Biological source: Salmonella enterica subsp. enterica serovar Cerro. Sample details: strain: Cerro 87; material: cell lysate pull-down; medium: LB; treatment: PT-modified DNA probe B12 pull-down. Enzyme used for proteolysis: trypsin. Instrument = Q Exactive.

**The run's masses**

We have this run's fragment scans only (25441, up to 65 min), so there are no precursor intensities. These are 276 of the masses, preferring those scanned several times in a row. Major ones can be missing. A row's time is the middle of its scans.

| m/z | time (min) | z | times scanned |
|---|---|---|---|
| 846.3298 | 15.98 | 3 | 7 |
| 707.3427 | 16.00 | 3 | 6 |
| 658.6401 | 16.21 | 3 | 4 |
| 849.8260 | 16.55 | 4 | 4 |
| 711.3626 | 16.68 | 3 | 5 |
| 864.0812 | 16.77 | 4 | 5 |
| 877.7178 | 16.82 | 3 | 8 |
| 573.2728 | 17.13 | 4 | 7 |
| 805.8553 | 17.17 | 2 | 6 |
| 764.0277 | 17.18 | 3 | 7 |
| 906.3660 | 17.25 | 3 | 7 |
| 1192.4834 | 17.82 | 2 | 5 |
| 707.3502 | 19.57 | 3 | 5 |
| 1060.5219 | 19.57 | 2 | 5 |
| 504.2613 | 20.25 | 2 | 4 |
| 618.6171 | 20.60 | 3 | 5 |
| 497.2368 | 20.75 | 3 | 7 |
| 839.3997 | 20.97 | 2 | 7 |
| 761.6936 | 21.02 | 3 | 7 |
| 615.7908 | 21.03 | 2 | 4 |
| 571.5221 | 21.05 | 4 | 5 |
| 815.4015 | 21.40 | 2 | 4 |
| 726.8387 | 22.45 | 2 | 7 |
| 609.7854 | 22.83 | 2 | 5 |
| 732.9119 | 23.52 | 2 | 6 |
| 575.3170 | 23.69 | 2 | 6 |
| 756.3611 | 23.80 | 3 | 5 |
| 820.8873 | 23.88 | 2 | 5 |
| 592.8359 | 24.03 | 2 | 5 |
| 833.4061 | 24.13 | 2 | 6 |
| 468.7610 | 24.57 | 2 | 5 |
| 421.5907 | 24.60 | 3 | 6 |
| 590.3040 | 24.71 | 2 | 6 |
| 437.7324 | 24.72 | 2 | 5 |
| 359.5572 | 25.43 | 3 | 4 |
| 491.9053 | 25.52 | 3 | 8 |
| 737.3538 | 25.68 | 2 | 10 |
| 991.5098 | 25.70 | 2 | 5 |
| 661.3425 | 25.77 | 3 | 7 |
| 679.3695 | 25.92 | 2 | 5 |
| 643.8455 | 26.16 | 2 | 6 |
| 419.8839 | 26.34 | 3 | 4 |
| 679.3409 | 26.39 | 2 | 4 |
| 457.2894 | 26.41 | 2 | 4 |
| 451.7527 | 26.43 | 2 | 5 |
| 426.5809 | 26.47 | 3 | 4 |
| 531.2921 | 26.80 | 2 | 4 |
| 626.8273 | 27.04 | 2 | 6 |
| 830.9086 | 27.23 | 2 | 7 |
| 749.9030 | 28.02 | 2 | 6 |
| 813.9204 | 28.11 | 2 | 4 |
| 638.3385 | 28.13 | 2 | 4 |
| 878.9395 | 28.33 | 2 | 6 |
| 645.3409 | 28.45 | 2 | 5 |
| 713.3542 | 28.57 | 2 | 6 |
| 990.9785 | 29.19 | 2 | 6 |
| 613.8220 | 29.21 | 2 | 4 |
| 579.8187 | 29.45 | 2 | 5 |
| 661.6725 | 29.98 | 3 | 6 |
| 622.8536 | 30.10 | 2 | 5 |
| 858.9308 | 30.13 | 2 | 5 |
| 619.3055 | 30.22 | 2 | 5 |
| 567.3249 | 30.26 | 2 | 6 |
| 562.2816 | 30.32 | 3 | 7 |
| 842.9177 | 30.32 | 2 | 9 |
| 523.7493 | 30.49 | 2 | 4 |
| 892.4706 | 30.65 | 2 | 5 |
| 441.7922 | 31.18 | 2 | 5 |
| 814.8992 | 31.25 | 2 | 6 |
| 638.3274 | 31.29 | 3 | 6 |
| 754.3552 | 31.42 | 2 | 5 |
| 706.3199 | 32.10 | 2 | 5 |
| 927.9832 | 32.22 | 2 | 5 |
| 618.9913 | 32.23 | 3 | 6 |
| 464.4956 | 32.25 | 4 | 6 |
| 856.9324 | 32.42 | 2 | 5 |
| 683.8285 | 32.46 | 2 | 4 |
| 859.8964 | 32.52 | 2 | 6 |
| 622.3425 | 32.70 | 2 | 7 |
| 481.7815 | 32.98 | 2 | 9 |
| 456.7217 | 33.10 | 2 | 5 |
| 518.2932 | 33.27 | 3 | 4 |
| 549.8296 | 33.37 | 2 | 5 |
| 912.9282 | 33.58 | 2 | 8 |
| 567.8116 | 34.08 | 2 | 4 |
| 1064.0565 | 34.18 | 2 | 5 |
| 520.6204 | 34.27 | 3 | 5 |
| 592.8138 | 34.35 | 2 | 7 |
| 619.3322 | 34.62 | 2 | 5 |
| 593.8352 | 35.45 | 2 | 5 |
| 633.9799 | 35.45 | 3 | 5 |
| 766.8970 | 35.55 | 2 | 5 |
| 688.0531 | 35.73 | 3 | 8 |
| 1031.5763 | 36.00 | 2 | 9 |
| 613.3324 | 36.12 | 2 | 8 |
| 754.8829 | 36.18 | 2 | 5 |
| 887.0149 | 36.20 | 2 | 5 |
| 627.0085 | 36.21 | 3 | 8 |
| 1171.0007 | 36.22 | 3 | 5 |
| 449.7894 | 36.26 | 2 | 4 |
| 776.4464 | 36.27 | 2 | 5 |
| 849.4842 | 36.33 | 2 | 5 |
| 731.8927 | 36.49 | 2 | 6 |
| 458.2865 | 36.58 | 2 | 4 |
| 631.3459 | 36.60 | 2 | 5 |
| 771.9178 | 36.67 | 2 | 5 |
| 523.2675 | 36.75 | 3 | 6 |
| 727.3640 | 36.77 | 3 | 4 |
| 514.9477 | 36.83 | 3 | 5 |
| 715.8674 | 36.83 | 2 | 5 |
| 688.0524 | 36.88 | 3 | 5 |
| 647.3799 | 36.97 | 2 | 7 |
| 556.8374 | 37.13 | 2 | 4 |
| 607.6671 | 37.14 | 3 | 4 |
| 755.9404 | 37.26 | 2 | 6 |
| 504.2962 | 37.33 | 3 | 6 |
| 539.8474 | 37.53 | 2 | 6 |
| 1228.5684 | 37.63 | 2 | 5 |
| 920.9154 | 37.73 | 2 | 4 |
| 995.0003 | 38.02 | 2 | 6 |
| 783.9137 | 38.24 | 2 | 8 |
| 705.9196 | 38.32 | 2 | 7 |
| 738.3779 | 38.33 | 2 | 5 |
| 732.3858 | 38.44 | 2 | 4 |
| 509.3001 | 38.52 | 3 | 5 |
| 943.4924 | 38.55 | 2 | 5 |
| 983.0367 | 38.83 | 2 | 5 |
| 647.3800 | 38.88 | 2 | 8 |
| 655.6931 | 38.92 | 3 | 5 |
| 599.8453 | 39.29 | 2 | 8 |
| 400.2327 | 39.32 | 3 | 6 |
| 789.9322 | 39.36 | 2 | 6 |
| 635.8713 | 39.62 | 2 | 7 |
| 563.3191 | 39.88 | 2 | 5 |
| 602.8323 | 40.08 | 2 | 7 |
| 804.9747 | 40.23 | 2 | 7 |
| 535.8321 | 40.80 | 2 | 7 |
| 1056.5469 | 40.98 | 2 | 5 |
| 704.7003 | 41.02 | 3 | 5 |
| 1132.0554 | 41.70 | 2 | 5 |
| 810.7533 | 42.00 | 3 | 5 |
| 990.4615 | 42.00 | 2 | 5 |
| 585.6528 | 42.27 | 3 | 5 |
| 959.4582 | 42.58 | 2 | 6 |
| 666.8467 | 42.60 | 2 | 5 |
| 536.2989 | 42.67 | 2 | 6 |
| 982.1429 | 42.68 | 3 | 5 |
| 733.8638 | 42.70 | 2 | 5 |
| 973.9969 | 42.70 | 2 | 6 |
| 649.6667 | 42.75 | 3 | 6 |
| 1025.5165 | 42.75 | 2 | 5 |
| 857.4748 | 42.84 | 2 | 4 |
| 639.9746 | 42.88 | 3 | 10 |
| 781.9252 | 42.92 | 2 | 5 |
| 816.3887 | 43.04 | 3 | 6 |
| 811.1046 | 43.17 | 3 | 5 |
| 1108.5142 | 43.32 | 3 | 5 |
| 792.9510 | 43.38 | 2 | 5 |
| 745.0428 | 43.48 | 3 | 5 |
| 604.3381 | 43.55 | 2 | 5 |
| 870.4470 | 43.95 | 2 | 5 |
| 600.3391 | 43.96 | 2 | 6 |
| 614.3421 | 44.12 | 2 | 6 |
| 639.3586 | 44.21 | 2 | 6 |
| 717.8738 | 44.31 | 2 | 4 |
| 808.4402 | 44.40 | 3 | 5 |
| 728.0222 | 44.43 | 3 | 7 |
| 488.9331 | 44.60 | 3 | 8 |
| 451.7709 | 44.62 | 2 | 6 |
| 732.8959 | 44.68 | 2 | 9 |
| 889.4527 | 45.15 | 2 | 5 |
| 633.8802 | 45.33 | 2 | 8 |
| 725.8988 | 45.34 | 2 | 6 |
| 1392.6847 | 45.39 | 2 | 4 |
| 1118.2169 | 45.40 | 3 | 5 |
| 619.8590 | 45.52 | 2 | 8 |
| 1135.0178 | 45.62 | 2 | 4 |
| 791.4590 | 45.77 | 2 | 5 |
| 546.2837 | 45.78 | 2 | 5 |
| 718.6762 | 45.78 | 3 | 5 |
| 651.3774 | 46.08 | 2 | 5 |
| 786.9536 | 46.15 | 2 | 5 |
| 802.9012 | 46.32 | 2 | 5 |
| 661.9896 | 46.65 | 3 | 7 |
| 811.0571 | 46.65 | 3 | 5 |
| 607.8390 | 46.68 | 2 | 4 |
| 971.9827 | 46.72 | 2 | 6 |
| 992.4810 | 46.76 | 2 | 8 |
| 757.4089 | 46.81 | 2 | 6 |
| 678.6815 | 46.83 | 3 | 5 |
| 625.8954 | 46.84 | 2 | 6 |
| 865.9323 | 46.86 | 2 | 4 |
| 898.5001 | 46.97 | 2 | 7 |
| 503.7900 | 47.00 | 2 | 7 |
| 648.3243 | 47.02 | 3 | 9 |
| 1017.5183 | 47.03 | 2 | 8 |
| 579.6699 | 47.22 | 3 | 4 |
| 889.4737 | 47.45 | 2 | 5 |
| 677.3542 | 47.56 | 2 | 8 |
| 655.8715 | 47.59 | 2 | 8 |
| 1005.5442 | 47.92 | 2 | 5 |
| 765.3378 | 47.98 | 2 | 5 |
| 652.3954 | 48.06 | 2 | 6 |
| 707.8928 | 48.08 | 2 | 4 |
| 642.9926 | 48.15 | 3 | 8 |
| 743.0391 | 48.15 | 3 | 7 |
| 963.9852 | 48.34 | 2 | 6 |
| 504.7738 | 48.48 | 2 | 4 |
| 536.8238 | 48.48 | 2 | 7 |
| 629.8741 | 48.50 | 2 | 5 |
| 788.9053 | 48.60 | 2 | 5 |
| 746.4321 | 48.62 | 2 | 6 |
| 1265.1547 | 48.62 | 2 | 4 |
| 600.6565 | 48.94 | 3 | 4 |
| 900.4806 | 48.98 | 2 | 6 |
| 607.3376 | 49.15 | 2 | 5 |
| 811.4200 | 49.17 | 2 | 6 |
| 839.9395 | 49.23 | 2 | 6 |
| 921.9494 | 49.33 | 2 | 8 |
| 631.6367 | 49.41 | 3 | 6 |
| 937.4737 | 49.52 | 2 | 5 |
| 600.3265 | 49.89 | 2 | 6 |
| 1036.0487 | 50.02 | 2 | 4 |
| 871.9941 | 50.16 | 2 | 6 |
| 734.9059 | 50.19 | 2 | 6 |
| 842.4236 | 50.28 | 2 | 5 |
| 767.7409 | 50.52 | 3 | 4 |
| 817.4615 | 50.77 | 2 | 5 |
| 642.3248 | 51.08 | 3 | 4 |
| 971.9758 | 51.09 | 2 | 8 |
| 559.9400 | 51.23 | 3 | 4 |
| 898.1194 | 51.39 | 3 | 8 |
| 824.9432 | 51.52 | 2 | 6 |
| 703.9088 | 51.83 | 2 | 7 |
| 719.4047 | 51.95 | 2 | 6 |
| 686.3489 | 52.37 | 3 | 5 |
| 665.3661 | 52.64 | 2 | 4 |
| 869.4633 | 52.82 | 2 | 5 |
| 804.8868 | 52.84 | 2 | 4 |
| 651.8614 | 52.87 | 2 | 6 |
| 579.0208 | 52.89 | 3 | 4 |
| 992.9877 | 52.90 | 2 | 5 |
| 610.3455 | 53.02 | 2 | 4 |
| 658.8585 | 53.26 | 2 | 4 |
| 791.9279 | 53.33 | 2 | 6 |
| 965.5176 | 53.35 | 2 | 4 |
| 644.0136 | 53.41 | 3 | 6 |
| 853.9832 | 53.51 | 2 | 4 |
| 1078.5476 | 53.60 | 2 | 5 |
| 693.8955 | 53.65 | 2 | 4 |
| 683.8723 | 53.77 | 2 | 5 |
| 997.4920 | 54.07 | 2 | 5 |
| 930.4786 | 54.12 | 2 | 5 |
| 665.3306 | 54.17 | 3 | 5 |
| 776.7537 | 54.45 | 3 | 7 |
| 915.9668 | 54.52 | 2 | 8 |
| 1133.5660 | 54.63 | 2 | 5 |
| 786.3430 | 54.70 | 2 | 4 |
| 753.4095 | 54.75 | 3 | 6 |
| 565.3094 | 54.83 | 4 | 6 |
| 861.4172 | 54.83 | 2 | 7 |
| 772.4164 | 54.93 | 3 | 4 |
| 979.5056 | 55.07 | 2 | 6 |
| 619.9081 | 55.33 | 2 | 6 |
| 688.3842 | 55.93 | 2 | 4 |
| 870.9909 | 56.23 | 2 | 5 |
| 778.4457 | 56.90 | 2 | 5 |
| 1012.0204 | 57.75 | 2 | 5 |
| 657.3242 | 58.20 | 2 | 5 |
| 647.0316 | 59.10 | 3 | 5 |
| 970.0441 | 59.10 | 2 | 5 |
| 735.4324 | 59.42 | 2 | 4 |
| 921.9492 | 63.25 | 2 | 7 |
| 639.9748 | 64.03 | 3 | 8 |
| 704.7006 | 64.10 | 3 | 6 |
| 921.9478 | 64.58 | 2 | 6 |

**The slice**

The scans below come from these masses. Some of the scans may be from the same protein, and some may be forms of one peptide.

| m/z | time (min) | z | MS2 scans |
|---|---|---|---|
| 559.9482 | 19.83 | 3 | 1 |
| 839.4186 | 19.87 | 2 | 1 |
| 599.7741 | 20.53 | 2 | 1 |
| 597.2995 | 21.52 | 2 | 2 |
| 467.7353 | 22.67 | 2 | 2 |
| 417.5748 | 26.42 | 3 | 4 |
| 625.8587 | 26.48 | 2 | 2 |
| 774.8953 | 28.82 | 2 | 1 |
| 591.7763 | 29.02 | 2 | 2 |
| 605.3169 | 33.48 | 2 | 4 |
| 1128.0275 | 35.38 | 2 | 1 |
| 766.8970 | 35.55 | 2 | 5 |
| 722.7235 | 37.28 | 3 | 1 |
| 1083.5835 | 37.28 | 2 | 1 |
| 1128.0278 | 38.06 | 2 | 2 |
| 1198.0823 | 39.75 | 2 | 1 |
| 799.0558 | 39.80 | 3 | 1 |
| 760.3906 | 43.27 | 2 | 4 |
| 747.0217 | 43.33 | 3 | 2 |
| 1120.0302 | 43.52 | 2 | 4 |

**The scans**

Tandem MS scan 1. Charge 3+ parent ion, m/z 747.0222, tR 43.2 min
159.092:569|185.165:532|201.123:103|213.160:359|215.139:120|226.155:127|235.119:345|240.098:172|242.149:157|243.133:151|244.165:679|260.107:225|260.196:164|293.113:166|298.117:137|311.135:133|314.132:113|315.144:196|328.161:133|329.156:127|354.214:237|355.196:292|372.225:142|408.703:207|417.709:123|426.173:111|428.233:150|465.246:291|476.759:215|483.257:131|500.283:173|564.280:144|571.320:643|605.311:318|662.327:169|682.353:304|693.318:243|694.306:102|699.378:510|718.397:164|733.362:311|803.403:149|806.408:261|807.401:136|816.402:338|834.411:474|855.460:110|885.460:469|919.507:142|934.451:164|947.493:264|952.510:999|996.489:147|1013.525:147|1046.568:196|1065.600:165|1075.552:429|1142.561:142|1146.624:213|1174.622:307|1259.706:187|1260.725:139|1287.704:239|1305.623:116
Identified fragments: 244.165 -> y2; 571.320 -> y5; 159.092 -> W immonium; 185.165 -> a2; 699.378 -> y6; 885.460 -> y7; 213.160 -> b2; 682.353 -> y6-17; 355.196 -> y3-17; 354.214 -> y3-18; 500.283 -> y4; 803.403 -> b7; 1013.525 -> y8; 996.489 -> y8-17; 372.225 -> y3; 1142.561 -> y9; 328.161 -> int. QAQ; 483.257 -> y4-17; 226.155 -> y2-18; 1305.623 -> y10
Proposed peptide: VLETTMQMYEQWQAQQPK
Confidence in the match: confident, 99%
Other possibilities: none in contention
Probable co-eluting peptide: RGDYLGATIQVIPHITDEIK, charge 3, m/z 747.07; its peaks: 260.196 -> y2; 329.156 -> b3; 605.311 -> y5; 662.327 -> b6; 718.397 -> y6; 733.362 -> b7; 834.411 -> b8; 855.460 -> y7; 947.493 -> b9; 952.510 -> y8; 1065.600 -> y9; 1075.552 -> b10; 1174.622 -> b11; 1287.704 -> b12

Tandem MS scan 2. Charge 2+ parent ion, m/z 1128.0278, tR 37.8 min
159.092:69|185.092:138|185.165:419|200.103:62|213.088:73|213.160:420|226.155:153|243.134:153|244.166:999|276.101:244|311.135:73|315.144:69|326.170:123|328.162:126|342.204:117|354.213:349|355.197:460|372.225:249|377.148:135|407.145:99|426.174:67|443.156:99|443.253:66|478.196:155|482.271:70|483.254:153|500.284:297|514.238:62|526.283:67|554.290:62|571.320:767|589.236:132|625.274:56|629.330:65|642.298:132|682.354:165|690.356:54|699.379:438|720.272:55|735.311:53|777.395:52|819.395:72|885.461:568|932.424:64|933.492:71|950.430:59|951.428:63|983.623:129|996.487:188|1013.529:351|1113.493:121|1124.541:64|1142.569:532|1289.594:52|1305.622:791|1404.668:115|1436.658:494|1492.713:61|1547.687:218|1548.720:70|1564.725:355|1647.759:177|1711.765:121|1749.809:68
Against scan 1, this peptide measures about 16.00 Da heavier. The peaks in common include that scan's y3, y4, y5, y6, y7, y8, y9 and y10. Shifted by that mass: scan 1's b7 to 819.395.
Identified fragments: 244.166 -> y2; 1305.622 -> y10; 571.320 -> y5; 885.461 -> y7; 1142.569 -> y9; 1436.658 -> y11; 355.197 -> y3-17; 699.379 -> y6; 213.160 -> b2; 185.165 -> a2; 1564.725 -> y12; 1013.529 -> y8; 354.213 -> y3-18; 500.284 -> y4; 372.225 -> y3; 276.101 -> int. M(ox)Q; 1547.687 -> y12-17; 996.487 -> y8-17; 1647.759 -> y13-64; 682.354 -> y6-17; 478.196 -> int. TTM(ox)Q; 243.134 -> int. LE; 483.254 -> y4-17; 226.155 -> y2-18; 377.148 -> int. TM(ox)Q; 328.162 -> int. QAQ; 1113.493 -> b9; 1711.765 -> y13; 342.204 -> b3; 407.145 -> int. M(ox)QM; 819.395 -> b7; 482.271 -> y4-18; 159.092 -> W immonium; 315.144 -> int. QW; 526.283 -> b5-18; 443.253 -> b4; 1124.541 -> y9-18; 932.424 -> b8-18; 951.428 -> b8 M+1; 200.103 -> int. QA; 514.238 -> int. QWQA; 554.290 -> y5-17; 950.430 -> b8
Proposed peptide: VLETTM(ox)QMYEQWQAQQPK
Confidence in the match: confident, 99%
Other possibilities: none in contention

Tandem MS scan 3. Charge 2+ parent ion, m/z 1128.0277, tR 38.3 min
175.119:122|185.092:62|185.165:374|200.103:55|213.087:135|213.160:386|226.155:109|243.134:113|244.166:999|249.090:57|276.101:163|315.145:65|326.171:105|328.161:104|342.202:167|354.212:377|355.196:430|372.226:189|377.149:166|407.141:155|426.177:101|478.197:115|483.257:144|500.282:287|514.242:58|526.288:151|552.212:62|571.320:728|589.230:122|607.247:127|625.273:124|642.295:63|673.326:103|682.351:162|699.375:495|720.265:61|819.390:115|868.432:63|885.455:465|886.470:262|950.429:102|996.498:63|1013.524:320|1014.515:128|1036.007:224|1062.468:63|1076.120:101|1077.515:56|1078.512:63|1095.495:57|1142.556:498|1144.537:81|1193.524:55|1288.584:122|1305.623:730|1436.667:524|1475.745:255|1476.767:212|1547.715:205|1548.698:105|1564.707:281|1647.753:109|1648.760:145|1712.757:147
Same precursor as scan 2 and at about the same time. Shared peaks include scan 2's y5, y6, y7, y8, y9, y10, y11 and y12.
Identified fragments: 244.166 -> y2; 1305.623 -> y10; 571.320 -> y5; 1436.667 -> y11; 1142.556 -> y9; 699.375 -> y6; 885.455 -> y7; 355.196 -> y3-17; 213.160 -> b2; 354.212 -> y3-18; 185.165 -> a2; 1013.524 -> y8; 500.282 -> y4; 1564.707 -> y12; 1547.715 -> y12-17; 372.226 -> y3; 342.202 -> b3; 377.149 -> int. TM(ox)Q; 276.101 -> int. M(ox)Q; 682.351 -> y6-17; 407.141 -> int. M(ox)QM; 526.288 -> b5-18; 1648.760 -> y13-64 M+1; 483.257 -> y4-17; 607.247 -> int. YEQW; 1288.584 -> y10-17; 819.390 -> b7; 478.197 -> int. TTM(ox)Q; 243.134 -> int. LE; 226.155 -> y2-18; 1647.753 -> y13-64; 328.161 -> int. QAQ; 673.326 -> b6-18; 950.429 -> b8; 315.145 -> int. QW; 868.432 -> y7-17; 1078.512 -> y17^2; 996.498 -> y8-17; 552.212 -> int. QMYE; 514.242 -> int. QWQA; 1095.495 -> b9-18; 249.090 -> int. TM(ox); 200.103 -> int. QA
Proposed peptide: VLETTM(ox)QMYEQWQAQQPK
Confidence in the match: confident, 99%
Other possibilities: none in contention

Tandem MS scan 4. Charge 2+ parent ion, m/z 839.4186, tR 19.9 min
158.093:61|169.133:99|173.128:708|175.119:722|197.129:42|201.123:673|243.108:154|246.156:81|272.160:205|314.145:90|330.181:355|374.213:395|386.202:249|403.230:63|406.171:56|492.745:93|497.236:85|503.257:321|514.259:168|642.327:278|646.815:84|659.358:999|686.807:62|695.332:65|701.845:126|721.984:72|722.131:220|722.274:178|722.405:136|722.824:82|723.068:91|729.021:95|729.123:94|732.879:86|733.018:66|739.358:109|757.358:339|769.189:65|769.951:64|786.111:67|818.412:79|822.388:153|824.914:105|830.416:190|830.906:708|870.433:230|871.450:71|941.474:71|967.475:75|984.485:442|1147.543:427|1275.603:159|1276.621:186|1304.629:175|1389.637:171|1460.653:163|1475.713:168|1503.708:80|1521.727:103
Identified fragments: 659.358 -> y5; 175.119 -> y1; 830.906 -> precursor-17^2; 173.128 -> a2; 201.123 -> b2; 984.485 -> y8-17; 1147.543 -> y9-17; 374.213 -> y3; 757.358 -> y6-17; 503.257 -> y4; 642.327 -> y5-17; 386.202 -> b4; 870.433 -> y7-17; 272.160 -> b3; 830.416 -> precursor-18^2; 1276.621 -> a11; 1304.629 -> b11; 1389.637 -> y11-17; 514.259 -> b5; 1475.713 -> a13; 1275.603 -> y10-17; 243.108 -> int. NQ; 739.358 -> y12^2; 492.745 -> y8-17^2; 314.145 -> int. ANQ; 497.236 -> b5-17; 646.815 -> y10^2; 246.156 -> y2; 1503.708 -> b13; 695.332 -> y11-17^2; 158.093 -> y1-17; 406.171 -> int. NQY
Proposed peptide: SLANQYNIDREQAR
Confidence in the match: confident, 99%
Other possibilities: none in contention

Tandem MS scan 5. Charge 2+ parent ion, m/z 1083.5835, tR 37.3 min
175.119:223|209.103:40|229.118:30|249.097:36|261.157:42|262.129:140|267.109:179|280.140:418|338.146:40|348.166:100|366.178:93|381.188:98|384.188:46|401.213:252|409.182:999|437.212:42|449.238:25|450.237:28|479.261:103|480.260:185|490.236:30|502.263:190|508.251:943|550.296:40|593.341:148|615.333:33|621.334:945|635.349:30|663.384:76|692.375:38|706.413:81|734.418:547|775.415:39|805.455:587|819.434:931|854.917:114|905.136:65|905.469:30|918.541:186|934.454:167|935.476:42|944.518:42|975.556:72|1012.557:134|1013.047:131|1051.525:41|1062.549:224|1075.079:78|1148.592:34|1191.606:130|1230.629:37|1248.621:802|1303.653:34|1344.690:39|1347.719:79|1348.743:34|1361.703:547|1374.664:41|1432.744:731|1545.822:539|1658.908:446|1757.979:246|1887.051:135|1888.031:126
Identified fragments: 409.182 -> b4; 621.334 -> b6; 508.251 -> b5; 819.434 -> y7; 1248.621 -> y11; 1432.744 -> y13; 805.455 -> b8; 734.418 -> b7; 1361.703 -> y12; 1545.822 -> y14; 1658.908 -> y15; 280.140 -> b3; 401.213 -> y3; 1757.979 -> y16; 1062.549 -> y9; 175.119 -> y1; 502.263 -> y4; 918.541 -> b9; 267.109 -> int. HE; 934.454 -> y8; 593.341 -> a6; 262.129 -> b3-18; 1191.606 -> y10; 479.261 -> int. HEVL; 348.166 -> int. HEV-18; 381.188 -> a4; 366.178 -> int. HEV; 1347.719 -> b13; 975.556 -> b10; 384.188 -> y3-17; 437.212 -> int. AHEV; 261.157 -> int. FI; 209.103 -> int. AH; 338.146 -> int. AHE; 249.097 -> int. HE-18; 490.236 -> b5-18; 229.118 -> int. EV
Proposed peptide: AAHEVLLALGEKDGFITPER
Confidence in the match: confident, 99%
Other possibilities: none in contention

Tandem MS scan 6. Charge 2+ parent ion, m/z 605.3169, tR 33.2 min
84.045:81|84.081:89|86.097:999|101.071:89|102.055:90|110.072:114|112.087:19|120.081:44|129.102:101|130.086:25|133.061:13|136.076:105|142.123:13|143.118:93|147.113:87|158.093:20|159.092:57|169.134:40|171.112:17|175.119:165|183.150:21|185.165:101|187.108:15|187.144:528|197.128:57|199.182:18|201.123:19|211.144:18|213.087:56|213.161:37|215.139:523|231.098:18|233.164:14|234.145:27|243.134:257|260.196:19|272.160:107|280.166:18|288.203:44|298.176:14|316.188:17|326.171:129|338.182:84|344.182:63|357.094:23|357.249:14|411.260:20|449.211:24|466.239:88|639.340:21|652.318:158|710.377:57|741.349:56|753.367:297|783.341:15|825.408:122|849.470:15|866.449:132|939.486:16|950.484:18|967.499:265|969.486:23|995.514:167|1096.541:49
Identified fragments: 86.097 -> L/I immonium; 215.139 -> a2; 753.367 -> y5; 967.499 -> y7; 243.134 -> b2; 175.119 -> y1; 652.318 -> y4; 866.449 -> y6; 326.171 -> b3-18; 136.076 -> Y immonium; 102.055 -> E immonium; 101.071 -> Q immonium; 466.239 -> y3; 338.182 -> y2; 84.045 -> E-18 immonium; 344.182 -> b3; 159.092 -> W immonium; 213.087 -> int. ET-18; 1096.541 -> y8; 449.211 -> y3-17; 158.093 -> y1-17; 112.087 -> R-17 immonium; 231.098 -> int. ET; 316.188 -> a3
Proposed peptide: LETLTWQYR
Confidence in the match: confident, 99%
Other possibilities: none in contention

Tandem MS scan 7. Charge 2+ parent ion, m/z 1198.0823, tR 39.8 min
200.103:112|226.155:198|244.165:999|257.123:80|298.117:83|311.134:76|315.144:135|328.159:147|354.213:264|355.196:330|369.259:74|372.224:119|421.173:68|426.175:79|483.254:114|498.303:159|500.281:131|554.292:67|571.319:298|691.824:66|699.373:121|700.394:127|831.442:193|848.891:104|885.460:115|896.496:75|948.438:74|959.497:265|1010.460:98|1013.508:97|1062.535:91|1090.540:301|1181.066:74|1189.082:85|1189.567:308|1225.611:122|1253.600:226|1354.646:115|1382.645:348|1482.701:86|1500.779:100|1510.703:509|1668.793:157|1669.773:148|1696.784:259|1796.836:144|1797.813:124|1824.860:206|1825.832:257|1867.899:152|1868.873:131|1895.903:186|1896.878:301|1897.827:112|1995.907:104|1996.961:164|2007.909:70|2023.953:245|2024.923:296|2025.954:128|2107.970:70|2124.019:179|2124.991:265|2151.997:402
Against scan 1, the neutral mass is about 156.11 Da heavier. Shared peaks include scan 1's y2, y3, y4, y5, y6, y7 and y8. Moved by the same mass: that scan's b2 to 369.259 (b3 here), b7 to 959.497 (b8 here).
Identified fragments: 244.165 -> y2; 1510.703 -> b12; 2151.997 -> b17; 1382.645 -> b11; 355.196 -> y3-17; 1189.567 -> precursor-17^2; 1090.540 -> b9; 571.319 -> y5; 959.497 -> b8; 354.213 -> y3-18; 1696.784 -> b13; 2023.953 -> b16; 1253.600 -> b10; 1824.860 -> b14; 226.155 -> y2-18; 831.442 -> b7; 1895.903 -> b15; 498.303 -> b4; 1668.793 -> a13; 328.159 -> int. QAQ; 1796.836 -> y14; 315.144 -> int. QW; 500.281 -> y4; 700.394 -> b6; 1225.611 -> a10; 699.373 -> y6; 372.224 -> y3; 885.460 -> y7; 1354.646 -> a11; 483.254 -> y4-17; 1897.827 -> y15; 200.103 -> int. QA; 848.891 -> b13^2; 1013.508 -> y8; 1062.535 -> a9; 1482.701 -> a12; 1189.082 -> precursor-18^2; 257.123 -> int. QQ; 948.438 -> b15^2; 369.259 -> b3; 421.173 -> int. YEQ; 554.292 -> y5-17; 691.824 -> b11^2
Proposed peptide: RVLETTMQMYEQWQAQQPK
Confidence in the match: confident, 99%
Other possibilities: none in contention

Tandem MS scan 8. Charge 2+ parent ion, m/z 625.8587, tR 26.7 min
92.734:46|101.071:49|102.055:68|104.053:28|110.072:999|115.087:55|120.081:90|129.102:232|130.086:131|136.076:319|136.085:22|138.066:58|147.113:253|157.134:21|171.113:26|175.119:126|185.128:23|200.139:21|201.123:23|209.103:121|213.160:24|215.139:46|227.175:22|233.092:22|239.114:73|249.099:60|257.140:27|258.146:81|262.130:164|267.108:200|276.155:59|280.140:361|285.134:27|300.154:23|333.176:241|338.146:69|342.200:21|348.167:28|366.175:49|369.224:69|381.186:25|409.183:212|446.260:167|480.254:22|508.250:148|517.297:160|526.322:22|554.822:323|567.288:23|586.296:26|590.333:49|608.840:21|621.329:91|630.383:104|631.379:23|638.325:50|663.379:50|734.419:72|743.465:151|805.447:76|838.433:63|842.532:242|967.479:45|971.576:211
Relative to scan 5, this peptide measures about 915.45 Da lighter. Shared peaks include that scan's b3, b4, b5, b6 and b7. Moved by the same mass: that scan's y10 to 276.155 (y2 here), y11 to 333.176 (y3 here), y12 to 446.260 (y4 here), y13 to 517.297 (y5 here), y14 to 630.383 (y6 here).
Identified fragments: 110.072 -> H immonium; 280.140 -> b3; 554.822 -> y10^2; 147.113 -> y1; 842.532 -> y8; 333.176 -> y3; 129.102 -> y1-18; 409.183 -> b4; 971.576 -> y9; 267.108 -> int. HE; 446.260 -> y4; 262.130 -> b3-18; 517.297 -> y5; 743.465 -> y7; 508.250 -> b5; 130.086 -> y1-17; 209.103 -> int. AH; 630.383 -> y6; 621.329 -> b6; 258.146 -> y2-18; 239.114 -> int. HE-28; 734.419 -> b7; 338.146 -> int. AHE; 102.055 -> E immonium; 249.099 -> int. HE-18; 276.155 -> y2; 115.087 -> a2; 366.175 -> int. HEV; 590.333 -> y11^2; 348.167 -> int. HEV-18; 171.113 -> int. LG; 381.186 -> a4; 213.160 -> int. VL; 185.128 -> int. LA; 300.154 -> int. LGE; 227.175 -> int. LL; 480.254 -> a5; 342.200 -> int. EVL; 157.134 -> int. LA-28
Proposed peptide: AAHEVLLALGEK
Confidence in the match: confident, 99%
Other possibilities: none in contention

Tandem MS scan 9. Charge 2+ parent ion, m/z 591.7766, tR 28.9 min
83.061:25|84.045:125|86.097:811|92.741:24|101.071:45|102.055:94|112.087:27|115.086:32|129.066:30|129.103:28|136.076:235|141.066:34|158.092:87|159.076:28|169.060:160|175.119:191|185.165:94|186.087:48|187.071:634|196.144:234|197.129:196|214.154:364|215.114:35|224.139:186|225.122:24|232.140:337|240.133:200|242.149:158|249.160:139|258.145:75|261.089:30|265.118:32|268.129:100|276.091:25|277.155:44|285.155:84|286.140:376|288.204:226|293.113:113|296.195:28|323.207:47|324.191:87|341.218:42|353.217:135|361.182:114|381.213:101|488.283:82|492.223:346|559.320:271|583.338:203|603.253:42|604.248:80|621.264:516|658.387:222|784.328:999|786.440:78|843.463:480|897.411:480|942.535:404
Identified fragments: 784.328 -> y6; 86.097 -> L/I immonium; 187.071 -> b2; 621.264 -> y5; 897.411 -> y7; 286.140 -> b3; 492.223 -> y4; 232.140 -> y2; 136.076 -> Y immonium; 175.119 -> y1; 169.060 -> b2-18; 249.160 -> int. LY-28; 84.045 -> E-18 immonium; 361.182 -> y3; 293.113 -> int. YE; 381.213 -> b4-18; 268.129 -> b3-18; 102.055 -> a1; 158.092 -> y1-17; 258.145 -> a3; 277.155 -> int. LY; 603.253 -> y5-18; 215.114 -> y2-17; 265.118 -> int. YE-28; 261.089 -> int. EM; 159.076 -> a2; 112.087 -> R-17 immonium
Proposed peptide: EGVLYEMEGR
Confidence in the match: confident, 99%
Other possibilities: none in contention

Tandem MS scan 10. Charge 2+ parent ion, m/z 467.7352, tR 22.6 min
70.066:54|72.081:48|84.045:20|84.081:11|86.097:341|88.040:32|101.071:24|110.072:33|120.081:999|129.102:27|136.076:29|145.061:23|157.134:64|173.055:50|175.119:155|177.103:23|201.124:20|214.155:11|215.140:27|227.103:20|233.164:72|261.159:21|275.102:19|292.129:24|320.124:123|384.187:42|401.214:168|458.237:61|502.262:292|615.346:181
Against scan 5, this peptide measures about 1231.70 Da lighter. Recurring here: scan 5's y1, y3 and y4.
Identified fragments: 120.081 -> F immonium; 86.097 -> L/I immonium; 502.262 -> y4; 615.346 -> y5; 401.214 -> y3; 175.119 -> y1; 320.124 -> b3; 233.164 -> int. FI-28; 70.066 -> P immonium; 173.055 -> b2; 384.187 -> y3-17; 88.040 -> a1; 215.140 -> int. IT; 292.129 -> a3; 145.061 -> a2; 261.159 -> int. FI; 227.103 -> int. PE; 84.045 -> E-18 immonium
Proposed peptide: DGFITPER
Confidence in the match: confident, 98%
Other possibilities: none in contention

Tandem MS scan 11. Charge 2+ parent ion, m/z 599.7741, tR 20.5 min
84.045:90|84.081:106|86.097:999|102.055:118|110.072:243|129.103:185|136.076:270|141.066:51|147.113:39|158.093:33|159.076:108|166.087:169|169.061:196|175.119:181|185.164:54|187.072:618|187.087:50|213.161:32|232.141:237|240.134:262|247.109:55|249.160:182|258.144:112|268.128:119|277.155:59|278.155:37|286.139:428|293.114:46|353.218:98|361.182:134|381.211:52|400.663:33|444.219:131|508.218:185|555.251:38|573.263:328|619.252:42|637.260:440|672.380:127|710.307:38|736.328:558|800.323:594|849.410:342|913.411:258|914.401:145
Relative to scan 9, this peptide measures about 15.99 Da heavier. Recurring here: scan 9's b2, b3, y1, y2 and y3. Moved by the same mass: that scan's y4 to 508.218, y5 to 637.260, y6 to 800.323, y7 to 913.411.
Identified fragments: 86.097 -> L/I immonium; 187.072 -> b2; 800.323 -> y6; 736.328 -> y6-64; 637.260 -> y5; 286.139 -> b3; 849.410 -> y7-64; 573.263 -> y5-64; 136.076 -> Y immonium; 913.411 -> y7; 232.141 -> y2; 169.061 -> b2-18; 508.218 -> y4; 249.160 -> int. LY-28; 175.119 -> y1; 361.182 -> y3; 444.219 -> y4-64; 268.128 -> b3-18; 102.055 -> a1; 258.144 -> a3; 159.076 -> a2; 84.045 -> E-18 immonium; 277.155 -> int. LY; 185.164 -> int. VL-28; 381.211 -> b4-18; 293.114 -> int. YE; 619.252 -> y5-18; 158.093 -> y1-17; 400.663 -> y6^2; 213.161 -> int. VL
Proposed peptide: EGVLYEM(ox)EGR
Confidence in the match: confident, 99%
Other possibilities: none in contention

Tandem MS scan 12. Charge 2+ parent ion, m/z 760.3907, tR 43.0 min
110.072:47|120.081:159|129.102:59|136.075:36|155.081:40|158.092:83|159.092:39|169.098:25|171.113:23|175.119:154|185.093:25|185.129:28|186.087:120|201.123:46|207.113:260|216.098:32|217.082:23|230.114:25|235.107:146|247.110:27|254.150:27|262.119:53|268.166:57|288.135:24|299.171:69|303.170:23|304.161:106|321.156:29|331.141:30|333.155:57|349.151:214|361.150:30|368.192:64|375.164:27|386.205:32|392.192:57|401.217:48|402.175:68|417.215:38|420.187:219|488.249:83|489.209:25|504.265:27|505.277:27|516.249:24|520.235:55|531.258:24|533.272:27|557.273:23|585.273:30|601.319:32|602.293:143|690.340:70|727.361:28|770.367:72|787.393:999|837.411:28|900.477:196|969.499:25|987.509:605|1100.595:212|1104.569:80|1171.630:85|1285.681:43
Identified fragments: 787.393 -> y7; 987.509 -> y9; 207.113 -> a2; 420.187 -> b4; 349.151 -> b3; 1100.595 -> y10; 900.477 -> y8; 120.081 -> F immonium; 175.119 -> y1; 235.107 -> b2; 602.293 -> b6-18; 186.087 -> int. NA; 304.161 -> y2; 1171.630 -> y11; 158.092 -> y1-17; 770.367 -> y7-17; 690.340 -> y6; 299.171 -> int. NAL; 402.175 -> b4-18; 392.192 -> a4; 333.155 -> int. FNA; 268.166 -> int. LPG; 520.235 -> y4; 262.119 -> int. FN; 201.123 -> int. LS; 1285.681 -> y12; 155.081 -> int. PG; 386.205 -> int. NALS; 331.141 -> b3-18; 321.156 -> a3; 185.129 -> int. AL; 533.272 -> b5; 505.277 -> a5; 969.499 -> y9-18; 516.249 -> b5-17; 171.113 -> int. GL; 217.082 -> int. SE
Proposed peptide: SFNALSLPGLSEER
Confidence in the match: confident, 99%
Other possibilities: none in contention

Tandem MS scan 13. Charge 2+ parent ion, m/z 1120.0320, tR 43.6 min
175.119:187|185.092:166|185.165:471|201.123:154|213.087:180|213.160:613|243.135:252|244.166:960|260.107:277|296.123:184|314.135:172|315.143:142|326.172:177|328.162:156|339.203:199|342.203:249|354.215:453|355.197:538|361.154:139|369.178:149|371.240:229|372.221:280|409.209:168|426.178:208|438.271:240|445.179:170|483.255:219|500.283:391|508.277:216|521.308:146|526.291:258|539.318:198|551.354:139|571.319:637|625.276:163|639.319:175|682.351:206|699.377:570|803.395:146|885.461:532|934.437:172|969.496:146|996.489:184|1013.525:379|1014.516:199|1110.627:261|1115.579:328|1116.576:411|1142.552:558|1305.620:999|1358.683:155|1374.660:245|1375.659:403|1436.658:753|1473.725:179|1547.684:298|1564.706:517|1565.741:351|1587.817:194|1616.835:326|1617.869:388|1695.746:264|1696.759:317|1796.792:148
The same neutral mass as scan 1, in a different charge state and at about the same time. Shared peaks include scan 1's y3, y4, y5, y6, y7, y8, y9 and y10.
Identified fragments: 1305.620 -> y10; 244.166 -> y2; 1436.658 -> y11; 571.319 -> y5; 213.160 -> b2; 699.377 -> y6; 1142.552 -> y9; 355.197 -> y3-17; 885.461 -> y7; 1564.706 -> y12; 185.165 -> a2; 354.215 -> y3-18; 500.283 -> y4; 1013.525 -> y8; 1696.759 -> y13 M+1; 1547.684 -> y12-17; 372.221 -> y3; 260.107 -> int. MQ; 1695.746 -> y13; 526.291 -> b5-18; 243.135 -> int. LE; 342.203 -> b3; 483.255 -> y4-17; 682.351 -> y6-17; 996.489 -> y8-17; 934.437 -> b8; 328.162 -> int. QAQ; 1796.792 -> y14; 803.395 -> b7; 315.143 -> int. QW; 361.154 -> int. TMQ
Proposed peptide: VLETTMQMYEQWQAQQPK
Confidence in the match: confident, 99%
Other possibilities: none in contention

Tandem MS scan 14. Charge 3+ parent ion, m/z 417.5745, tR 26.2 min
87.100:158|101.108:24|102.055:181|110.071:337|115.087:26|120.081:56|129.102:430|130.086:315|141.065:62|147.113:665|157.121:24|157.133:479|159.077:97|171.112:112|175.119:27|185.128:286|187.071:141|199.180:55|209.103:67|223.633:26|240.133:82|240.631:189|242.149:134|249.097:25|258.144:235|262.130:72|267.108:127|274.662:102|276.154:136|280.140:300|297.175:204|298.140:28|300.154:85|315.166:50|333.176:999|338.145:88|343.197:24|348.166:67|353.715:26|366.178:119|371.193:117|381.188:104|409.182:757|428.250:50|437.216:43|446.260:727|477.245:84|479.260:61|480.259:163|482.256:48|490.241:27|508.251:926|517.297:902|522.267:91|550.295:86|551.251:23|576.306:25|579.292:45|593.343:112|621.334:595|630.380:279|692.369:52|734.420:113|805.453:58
Same neutral mass as scan 8, at another charge. Shared peaks include that scan's b6, b7, y1, y2, y3, y4, y5 and y6.
Identified fragments: 333.176 -> y3; 508.251 -> b5; 517.297 -> y5; 409.182 -> b4; 446.260 -> y4; 147.113 -> y1; 621.334 -> b6; 157.133 -> int. LA-28; 129.102 -> y1-18; 110.071 -> H immonium; 130.086 -> y1-17; 280.140 -> b3; 185.128 -> int. LA; 630.380 -> y6; 258.144 -> y2-18; 102.055 -> E immonium; 480.259 -> a5; 187.071 -> int. GE; 276.154 -> y2; 242.149 -> int. ALG; 267.108 -> int. HE; 366.178 -> int. HEV; 371.193 -> int. ALGE; 734.420 -> b7; 593.343 -> a6; 171.112 -> int. LG; 381.188 -> a4; 159.077 -> int. GE-28; 338.145 -> int. AHE; 300.154 -> int. LGE; 262.130 -> b3-18; 348.166 -> int. HEV-18; 209.103 -> int. AH; 479.260 -> int. HEVL; 805.453 -> b8; 315.166 -> y3-18; 428.250 -> y4-18; 437.216 -> int. AHEV; 490.241 -> b5-18; 223.633 -> y4^2; 115.087 -> a2; 249.097 -> int. HE-18; 101.108 -> K immonium
Proposed peptide: AAHEVLLALGEK
Confidence in the match: confident, 99%
Other possibilities: none in contention

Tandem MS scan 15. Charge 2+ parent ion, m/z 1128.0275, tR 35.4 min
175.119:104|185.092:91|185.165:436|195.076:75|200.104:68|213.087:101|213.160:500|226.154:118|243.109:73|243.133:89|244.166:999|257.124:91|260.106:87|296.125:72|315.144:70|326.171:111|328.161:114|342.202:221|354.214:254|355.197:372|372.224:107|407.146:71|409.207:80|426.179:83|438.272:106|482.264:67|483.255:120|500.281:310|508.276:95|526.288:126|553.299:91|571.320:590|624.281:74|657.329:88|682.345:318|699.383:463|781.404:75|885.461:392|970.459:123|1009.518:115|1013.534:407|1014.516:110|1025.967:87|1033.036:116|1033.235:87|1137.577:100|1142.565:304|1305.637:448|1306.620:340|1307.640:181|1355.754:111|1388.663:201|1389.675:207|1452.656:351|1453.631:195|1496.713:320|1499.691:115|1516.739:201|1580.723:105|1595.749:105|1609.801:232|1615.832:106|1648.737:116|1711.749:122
Same precursor as scan 3, but 3 min earlier. A modification may sit on another residue here, which would move the fragments between the two sites. The peaks in common include scan 3's y3, y4, y5, y6, y7, y8, y9 and y10.
Identified fragments: 244.166 -> y2; 571.320 -> y5; 213.160 -> b2; 699.383 -> y6; 1305.637 -> y10; 185.165 -> a2; 1013.534 -> y8; 885.461 -> y7; 355.197 -> y3-17; 1452.656 -> y11; 682.345 -> y6-17; 500.281 -> y4; 1142.565 -> y9; 354.214 -> y3-18; 342.202 -> b3; 1389.675 -> y11-64 M+1; 1388.663 -> y11-64; 526.288 -> b5-18; 1711.749 -> y13; 483.255 -> y4-17; 226.154 -> y2-18; 328.161 -> int. QAQ; 372.224 -> y3; 1580.723 -> y12; 257.124 -> int. QQ; 243.133 -> int. LE; 657.329 -> b6-18; 260.106 -> int. MQ; 315.144 -> int. QW; 200.104 -> int. QA
Proposed peptide: VLETTMQM(ox)YEQWQAQQPK
Confidence in the match: confident, 99%
Other possibilities: none in contention
Probable co-eluting peptide: TSQNSELNNMQDLVEDYKK, charge 2, m/z 1128.53; its peaks: 438.272 -> y3; 553.299 -> y4; 781.404 -> y6; 1009.518 -> y8; 1137.577 -> y9; 1496.713 -> y12

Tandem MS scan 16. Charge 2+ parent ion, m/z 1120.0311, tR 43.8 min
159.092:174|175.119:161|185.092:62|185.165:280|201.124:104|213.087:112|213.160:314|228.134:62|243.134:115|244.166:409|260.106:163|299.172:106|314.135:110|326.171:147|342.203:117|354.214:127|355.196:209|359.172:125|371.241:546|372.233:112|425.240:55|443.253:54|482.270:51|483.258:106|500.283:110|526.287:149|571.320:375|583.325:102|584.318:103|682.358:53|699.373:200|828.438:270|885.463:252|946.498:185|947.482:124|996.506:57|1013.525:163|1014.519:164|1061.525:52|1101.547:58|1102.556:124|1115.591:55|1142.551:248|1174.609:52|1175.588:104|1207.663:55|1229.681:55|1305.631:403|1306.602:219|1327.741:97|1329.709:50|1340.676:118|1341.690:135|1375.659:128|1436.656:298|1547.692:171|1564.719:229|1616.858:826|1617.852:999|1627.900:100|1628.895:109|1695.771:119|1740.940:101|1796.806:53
Same precursor as scan 13 and at about the same time. Shared peaks include scan 13's y7, y8, y9, y10, y11, y12, y13 and y14.
Identified fragments: 244.166 -> y2; 1305.631 -> y10; 571.320 -> y5; 213.160 -> b2; 1436.656 -> y11; 185.165 -> a2; 885.463 -> y7; 1142.551 -> y9; 1564.719 -> y12; 355.196 -> y3-17; 699.373 -> y6; 159.092 -> W immonium; 1547.692 -> y12-17; 1014.519 -> y8 M+1; 1013.525 -> y8; 260.106 -> int. MQ; 526.287 -> b5-18; 354.214 -> y3-18; 1695.771 -> y13; 342.203 -> b3; 243.134 -> int. LE; 500.283 -> y4; 483.258 -> y4-17; 996.506 -> y8-17; 425.240 -> b4-18; 443.253 -> b4; 1796.806 -> y14; 682.358 -> y6-17; 482.270 -> y4-18
Proposed peptide: VLETTMQMYEQWQAQQPK
Confidence in the match: confident, 99%
Other possibilities: none in contention

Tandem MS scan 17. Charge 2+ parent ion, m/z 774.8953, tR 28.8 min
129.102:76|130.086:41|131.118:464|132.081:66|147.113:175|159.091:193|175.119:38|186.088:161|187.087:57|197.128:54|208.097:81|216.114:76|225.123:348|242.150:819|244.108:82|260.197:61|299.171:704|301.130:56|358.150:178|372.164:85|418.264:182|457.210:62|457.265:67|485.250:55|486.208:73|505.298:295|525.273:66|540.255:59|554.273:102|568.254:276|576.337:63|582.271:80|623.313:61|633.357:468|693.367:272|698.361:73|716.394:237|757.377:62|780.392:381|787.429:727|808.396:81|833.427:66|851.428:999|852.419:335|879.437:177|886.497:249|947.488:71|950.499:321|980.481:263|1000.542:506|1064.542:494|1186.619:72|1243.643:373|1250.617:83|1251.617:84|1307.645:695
Identified fragments: 851.428 -> y9; 242.150 -> b2; 787.429 -> y9-64; 299.171 -> b3; 1307.645 -> y13; 1000.542 -> y11-64; 1064.542 -> y11; 633.357 -> y7; 780.392 -> y8; 1243.643 -> y13-64; 225.123 -> b2-17; 950.499 -> y10; 505.298 -> y5; 886.497 -> y10-64; 716.394 -> y8-64; 159.091 -> W immonium; 418.264 -> y4; 358.150 -> int. GWN; 147.113 -> y1; 186.088 -> int. QG; 372.164 -> int. QGW; 1251.617 -> y12 M+1; 1250.617 -> y12; 244.108 -> int. GW; 582.271 -> b5-17; 216.114 -> int. GW-28; 129.102 -> y1-18; 698.361 -> b6; 486.208 -> int. QGWN; 1186.619 -> y12-64; 576.337 -> y6; 260.197 -> y2; 301.130 -> int. WN; 485.250 -> b4; 130.086 -> y1-17
Proposed peptide: IQGWNVAM(ox)GASGTIK
Confidence in the match: confident, 99%
Other possibilities: none in contention

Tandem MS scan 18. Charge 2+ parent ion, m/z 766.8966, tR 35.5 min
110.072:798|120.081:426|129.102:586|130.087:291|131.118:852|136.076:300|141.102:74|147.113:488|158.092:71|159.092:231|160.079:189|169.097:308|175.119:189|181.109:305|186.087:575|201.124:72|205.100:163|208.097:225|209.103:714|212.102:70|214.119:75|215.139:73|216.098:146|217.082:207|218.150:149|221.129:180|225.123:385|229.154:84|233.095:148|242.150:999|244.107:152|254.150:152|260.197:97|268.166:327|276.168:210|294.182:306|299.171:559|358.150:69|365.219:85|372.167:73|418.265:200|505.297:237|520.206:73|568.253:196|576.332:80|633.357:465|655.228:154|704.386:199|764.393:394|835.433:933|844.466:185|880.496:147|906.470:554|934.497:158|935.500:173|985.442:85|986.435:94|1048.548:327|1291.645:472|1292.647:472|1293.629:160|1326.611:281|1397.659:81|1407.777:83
Relative to scan 17, the neutral mass is about 16.00 Da lighter. The peaks in common include scan 17's b2, b3, y1, y2, y4, y5, y6 and y7. Moved by the same mass: scan 17's y8 to 764.393, y9 to 835.433, y10 to 934.497, y11 to 1048.548, y13 to 1291.645.
Identified fragments: 242.150 -> b2; 835.433 -> y9; 129.102 -> y1-18; 299.171 -> b3; 147.113 -> y1; 1292.647 -> y13 M+1; 1291.645 -> y13; 633.357 -> y7; 764.393 -> y8; 225.123 -> b2-17; 1048.548 -> y11; 130.087 -> y1-17; 505.297 -> y5; 159.092 -> W immonium; 418.265 -> y4; 935.500 -> y10 M+1; 934.497 -> y10; 216.098 -> int. GAS; 260.197 -> y2; 576.332 -> y6; 372.167 -> int. QGW; 358.150 -> int. GWN
Proposed peptide: IQGWNVAMGASGTIK
Confidence in the match: confident, 99%
Other possibilities: none in contention
Probable co-eluting peptide: HASDDEPFSALAFK, charge 2, m/z 767.86; its peaks: 209.103 -> b2; 294.182 -> y2; 365.219 -> y3; 655.228 -> b6; 880.496 -> y8; 1326.611 -> y12; 1397.659 -> y13

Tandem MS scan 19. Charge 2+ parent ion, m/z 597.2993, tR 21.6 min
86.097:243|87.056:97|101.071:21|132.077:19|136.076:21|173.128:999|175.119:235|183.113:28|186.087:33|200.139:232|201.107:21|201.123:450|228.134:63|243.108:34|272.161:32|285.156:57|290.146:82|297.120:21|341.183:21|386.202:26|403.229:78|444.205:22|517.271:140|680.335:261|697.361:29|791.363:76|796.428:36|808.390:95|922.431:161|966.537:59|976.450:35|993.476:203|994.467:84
Against scan 4, the neutral mass is about 484.24 Da lighter. Shared peaks include scan 4's b2, b3, b4 and y1.
Identified fragments: 173.128 -> a2; 201.123 -> b2; 680.335 -> y5; 86.097 -> L/I immonium; 175.119 -> y1; 200.139 -> int. NI-28; 993.476 -> y8; 922.431 -> y7; 517.271 -> y4; 87.056 -> N immonium; 808.390 -> y6; 290.146 -> y2; 403.229 -> y3; 791.363 -> b7; 228.134 -> int. NI; 976.450 -> y8-17; 243.108 -> int. NQ; 186.087 -> int. AN; 272.161 -> b3; 183.113 -> b2-18; 386.202 -> b4; 136.076 -> Y immonium; 101.071 -> Q immonium
Proposed peptide: SLANQYNIDR
Confidence in the match: confident, 99%
Other possibilities: none in contention

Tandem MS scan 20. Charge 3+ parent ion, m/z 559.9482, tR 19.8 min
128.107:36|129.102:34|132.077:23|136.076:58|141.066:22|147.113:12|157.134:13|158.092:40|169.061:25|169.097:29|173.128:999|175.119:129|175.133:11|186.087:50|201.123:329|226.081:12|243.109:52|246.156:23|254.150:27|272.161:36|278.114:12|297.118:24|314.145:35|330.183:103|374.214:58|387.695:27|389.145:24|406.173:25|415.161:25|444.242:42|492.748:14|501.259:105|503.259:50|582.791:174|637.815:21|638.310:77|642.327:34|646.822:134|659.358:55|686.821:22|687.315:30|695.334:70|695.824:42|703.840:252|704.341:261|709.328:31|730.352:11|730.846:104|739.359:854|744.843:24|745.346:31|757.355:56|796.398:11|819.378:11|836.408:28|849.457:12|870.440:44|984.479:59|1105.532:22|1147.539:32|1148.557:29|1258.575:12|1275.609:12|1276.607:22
The same neutral mass as scan 4, at another charge and at about the same time. The peaks in common include scan 4's b3, y1, y2, y3, y4, y5, y10^2 and y12^2.
Identified fragments: 173.128 -> a2; 739.359 -> y12^2; 201.123 -> b2; 704.341 -> y11^2 M+1; 703.840 -> y11^2; 582.791 -> y9^2; 646.822 -> y10^2; 175.119 -> y1; 501.259 -> y8^2; 730.846 -> y12-17^2; 330.183 -> y5^2; 638.310 -> y10-17^2; 695.334 -> y11-17^2; 984.479 -> y8-17; 136.076 -> Y immonium; 374.214 -> y3; 757.355 -> y6-17; 659.358 -> y5; 243.109 -> int. NQ; 186.087 -> int. AN; 503.259 -> y4; 870.440 -> y7-17; 444.242 -> y7^2; 158.092 -> y1-17; 272.161 -> b3; 314.145 -> int. ANQ; 642.327 -> y5-17; 1147.539 -> y9-17; 387.695 -> y6^2; 254.150 -> b3-18; 406.173 -> int. NQY; 246.156 -> y2; 637.815 -> y10-18^2; 492.748 -> y8-17^2; 1275.609 -> y10-17; 278.114 -> int. YN; 730.352 -> y12-18^2
Proposed peptide: SLANQYNIDREQAR
Confidence in the match: confident, 99%
Other possibilities: none in contention

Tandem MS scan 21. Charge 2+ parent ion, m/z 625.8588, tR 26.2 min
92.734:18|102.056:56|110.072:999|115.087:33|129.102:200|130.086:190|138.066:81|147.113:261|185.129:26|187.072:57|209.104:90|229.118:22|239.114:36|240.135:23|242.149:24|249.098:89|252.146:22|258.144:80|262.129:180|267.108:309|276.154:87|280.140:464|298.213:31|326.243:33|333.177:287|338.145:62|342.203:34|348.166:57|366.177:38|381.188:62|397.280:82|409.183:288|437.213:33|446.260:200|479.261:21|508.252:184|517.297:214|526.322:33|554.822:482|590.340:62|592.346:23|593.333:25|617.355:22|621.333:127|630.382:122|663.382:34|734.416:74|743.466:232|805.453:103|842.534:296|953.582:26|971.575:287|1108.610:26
Same precursor as scan 8 and at about the same time. The peaks in common include that scan's y4, y5, y6, y7, y8, y9, y10^2 and y11^2.
Identified fragments: 110.072 -> H immonium; 554.822 -> y10^2; 280.140 -> b3; 267.108 -> int. HE; 842.534 -> y8; 409.183 -> b4; 333.177 -> y3; 971.575 -> y9; 147.113 -> y1; 743.466 -> y7; 517.297 -> y5; 129.102 -> y1-18; 446.260 -> y4; 130.086 -> y1-17; 508.252 -> b5; 262.129 -> b3-18; 621.333 -> b6; 630.382 -> y6; 805.453 -> b8; 209.104 -> int. AH; 249.098 -> int. HE-18; 276.154 -> y2; 397.280 -> int. VLLA; 258.144 -> y2-18; 734.416 -> b7; 590.340 -> y11^2; 381.188 -> a4; 338.145 -> int. AHE; 187.072 -> int. GE; 348.166 -> int. HEV-18; 102.056 -> E immonium; 366.177 -> int. HEV; 239.114 -> int. HE-28; 342.203 -> int. EVL; 437.213 -> int. AHEV; 326.243 -> int. VLL; 115.087 -> a2; 298.213 -> int. LLA; 185.129 -> int. LA; 242.149 -> int. ALG; 229.118 -> int. EV; 252.146 -> a3; 479.261 -> int. HEVL
Proposed peptide: AAHEVLLALGEK
Confidence in the match: confident, 99%
Other possibilities: none in contention

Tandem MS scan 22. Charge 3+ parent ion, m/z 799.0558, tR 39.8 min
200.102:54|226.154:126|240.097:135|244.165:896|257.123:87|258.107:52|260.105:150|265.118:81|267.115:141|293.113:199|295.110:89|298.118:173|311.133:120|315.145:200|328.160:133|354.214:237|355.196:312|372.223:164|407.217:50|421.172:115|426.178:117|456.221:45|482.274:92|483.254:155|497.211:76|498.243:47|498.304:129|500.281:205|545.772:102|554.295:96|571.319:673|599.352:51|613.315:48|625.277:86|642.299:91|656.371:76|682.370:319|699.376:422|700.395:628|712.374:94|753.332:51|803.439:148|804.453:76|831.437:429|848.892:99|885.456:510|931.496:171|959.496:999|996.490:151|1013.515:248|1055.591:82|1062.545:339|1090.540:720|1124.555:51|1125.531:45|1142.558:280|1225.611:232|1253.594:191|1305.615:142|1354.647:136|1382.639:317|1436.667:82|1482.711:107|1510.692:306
The same neutral mass as scan 7, at another charge and at about the same time. The peaks in common include that scan's b13^2, y2, y3, y4, y5, y6, y7 and y8.
Identified fragments: 959.496 -> b8; 244.165 -> y2; 1090.540 -> b9; 571.319 -> y5; 700.395 -> b6; 885.456 -> y7; 831.437 -> b7; 699.376 -> y6; 1062.545 -> a9; 1382.639 -> b11; 355.196 -> y3-17; 1510.692 -> b12; 1142.558 -> y9; 1013.515 -> y8; 354.214 -> y3-18; 1225.611 -> a10; 500.281 -> y4; 315.145 -> int. QW; 293.113 -> int. YE; 1253.594 -> b10; 931.496 -> a8; 372.223 -> y3; 483.254 -> y4-17; 996.490 -> y8-17; 260.105 -> int. MQ; 803.439 -> a7; 1305.615 -> y10; 267.115 -> int. MY-28; 1354.647 -> a11; 240.097 -> int. EQ-18; 328.160 -> int. QAQ; 498.304 -> b4; 226.154 -> y2-18; 421.172 -> int. YEQ; 1482.711 -> a12; 545.772 -> b9^2; 848.892 -> b13^2; 554.295 -> y5-17; 482.274 -> y4-18; 295.110 -> int. MY; 257.123 -> int. QQ; 1436.667 -> y11; 265.118 -> int. YE-28; 200.102 -> int. QA; 258.107 -> int. EQ; 1124.555 -> y9-18; 599.352 -> b5; 407.217 -> b7-18^2; 456.221 -> int. QAQQ; 1125.531 -> y9-17
Proposed peptide: RVLETTMQMYEQWQAQQPK
Confidence in the match: confident, 99%
Other possibilities: none in contention

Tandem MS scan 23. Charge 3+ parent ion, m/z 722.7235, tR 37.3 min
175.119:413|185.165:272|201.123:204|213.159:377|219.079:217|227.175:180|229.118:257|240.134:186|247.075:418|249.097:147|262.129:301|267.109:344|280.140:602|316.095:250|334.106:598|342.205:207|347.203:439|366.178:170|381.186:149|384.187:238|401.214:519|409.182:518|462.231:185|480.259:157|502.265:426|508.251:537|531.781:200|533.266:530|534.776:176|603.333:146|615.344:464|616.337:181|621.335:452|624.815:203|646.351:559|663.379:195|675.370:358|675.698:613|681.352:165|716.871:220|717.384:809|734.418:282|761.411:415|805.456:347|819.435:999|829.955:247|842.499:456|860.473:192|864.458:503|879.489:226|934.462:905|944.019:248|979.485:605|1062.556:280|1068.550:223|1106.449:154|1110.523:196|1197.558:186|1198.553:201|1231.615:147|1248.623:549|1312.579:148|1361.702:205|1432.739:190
The same neutral mass as scan 5, in a different charge state and at about the same time. Shared peaks include that scan's y3, y4, y7, y8, y9, y11, y12 and y13.
Identified fragments: 819.435 -> y7; 934.462 -> y8; 280.140 -> b3; 1248.623 -> y11; 508.251 -> b5; 401.214 -> y3; 409.182 -> b4; 615.344 -> y5; 621.335 -> b6; 502.265 -> y4; 175.119 -> y1; 213.159 -> int. VL; 805.456 -> b8; 267.109 -> int. HE; 262.129 -> b3-18; 734.418 -> b7; 1062.556 -> y9; 185.165 -> int. VL-28; 229.118 -> int. EV; 944.019 -> y17^2; 829.955 -> y15^2; 384.187 -> y3-17; 879.489 -> y16^2; 716.871 -> y13^2; 342.205 -> int. EVL; 1361.702 -> y12; 201.123 -> int. EV-28; 624.815 -> y11^2; 531.781 -> y9^2; 1432.739 -> y13; 227.175 -> int. LL; 366.178 -> int. HEV; 681.352 -> y12^2; 480.259 -> a5; 381.186 -> a4; 249.097 -> int. HE-18
Proposed peptide: AAHEVLLALGEKDGFITPER
Confidence in the match: confident, 99%
Other possibilities: none in contention

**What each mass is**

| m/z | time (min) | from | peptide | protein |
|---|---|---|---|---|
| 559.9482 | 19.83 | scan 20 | SLANQYNIDREQAR | ppx |
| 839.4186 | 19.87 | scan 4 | SLANQYNIDREQAR | ppx |
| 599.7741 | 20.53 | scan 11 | EGVLYEM(ox)EGR | ppx |
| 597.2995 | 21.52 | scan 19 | SLANQYNIDR | ppx |
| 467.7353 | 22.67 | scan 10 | DGFITPER | ppx |
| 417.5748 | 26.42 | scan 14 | AAHEVLLALGEK | ppx |
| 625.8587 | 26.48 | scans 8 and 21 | AAHEVLLALGEK | ppx |
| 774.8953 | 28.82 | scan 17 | IQGWNVAM(ox)GASGTIK | ppx |
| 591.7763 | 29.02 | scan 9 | EGVLYEMEGR | ppx |
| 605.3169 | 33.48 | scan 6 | LETLTWQYR | ppx |
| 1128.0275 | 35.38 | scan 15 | VLETTMQM(ox)YEQWQAQQPK | ppx |
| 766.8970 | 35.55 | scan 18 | IQGWNVAMGASGTIK | ppx |
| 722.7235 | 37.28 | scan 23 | AAHEVLLALGEKDGFITPER | ppx |
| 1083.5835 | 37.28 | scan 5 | AAHEVLLALGEKDGFITPER | ppx |
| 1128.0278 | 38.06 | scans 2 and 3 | VLETTM(ox)QMYEQWQAQQPK | ppx |
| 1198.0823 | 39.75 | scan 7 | RVLETTMQMYEQWQAQQPK | ppx |
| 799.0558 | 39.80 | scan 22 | RVLETTMQMYEQWQAQQPK | ppx |
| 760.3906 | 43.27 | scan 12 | SFNALSLPGLSEER | ppx |
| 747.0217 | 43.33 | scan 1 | VLETTMQMYEQWQAQQPK | ppx |
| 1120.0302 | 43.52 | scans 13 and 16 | VLETTMQMYEQWQAQQPK | ppx |

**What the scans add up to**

- Scans 1, 2, 3, 4, 5, 6, 7, 8, 9, 10, 11, 12, 13, 14, 15, 16, 17, 18, 19, 20, 21, 22 and 23: 11 peptides of Exopolyphosphatase (ppx, P0A269). These scans cover residues 198-241, 254-267, 299-308 and 321-353 of its 513 residues.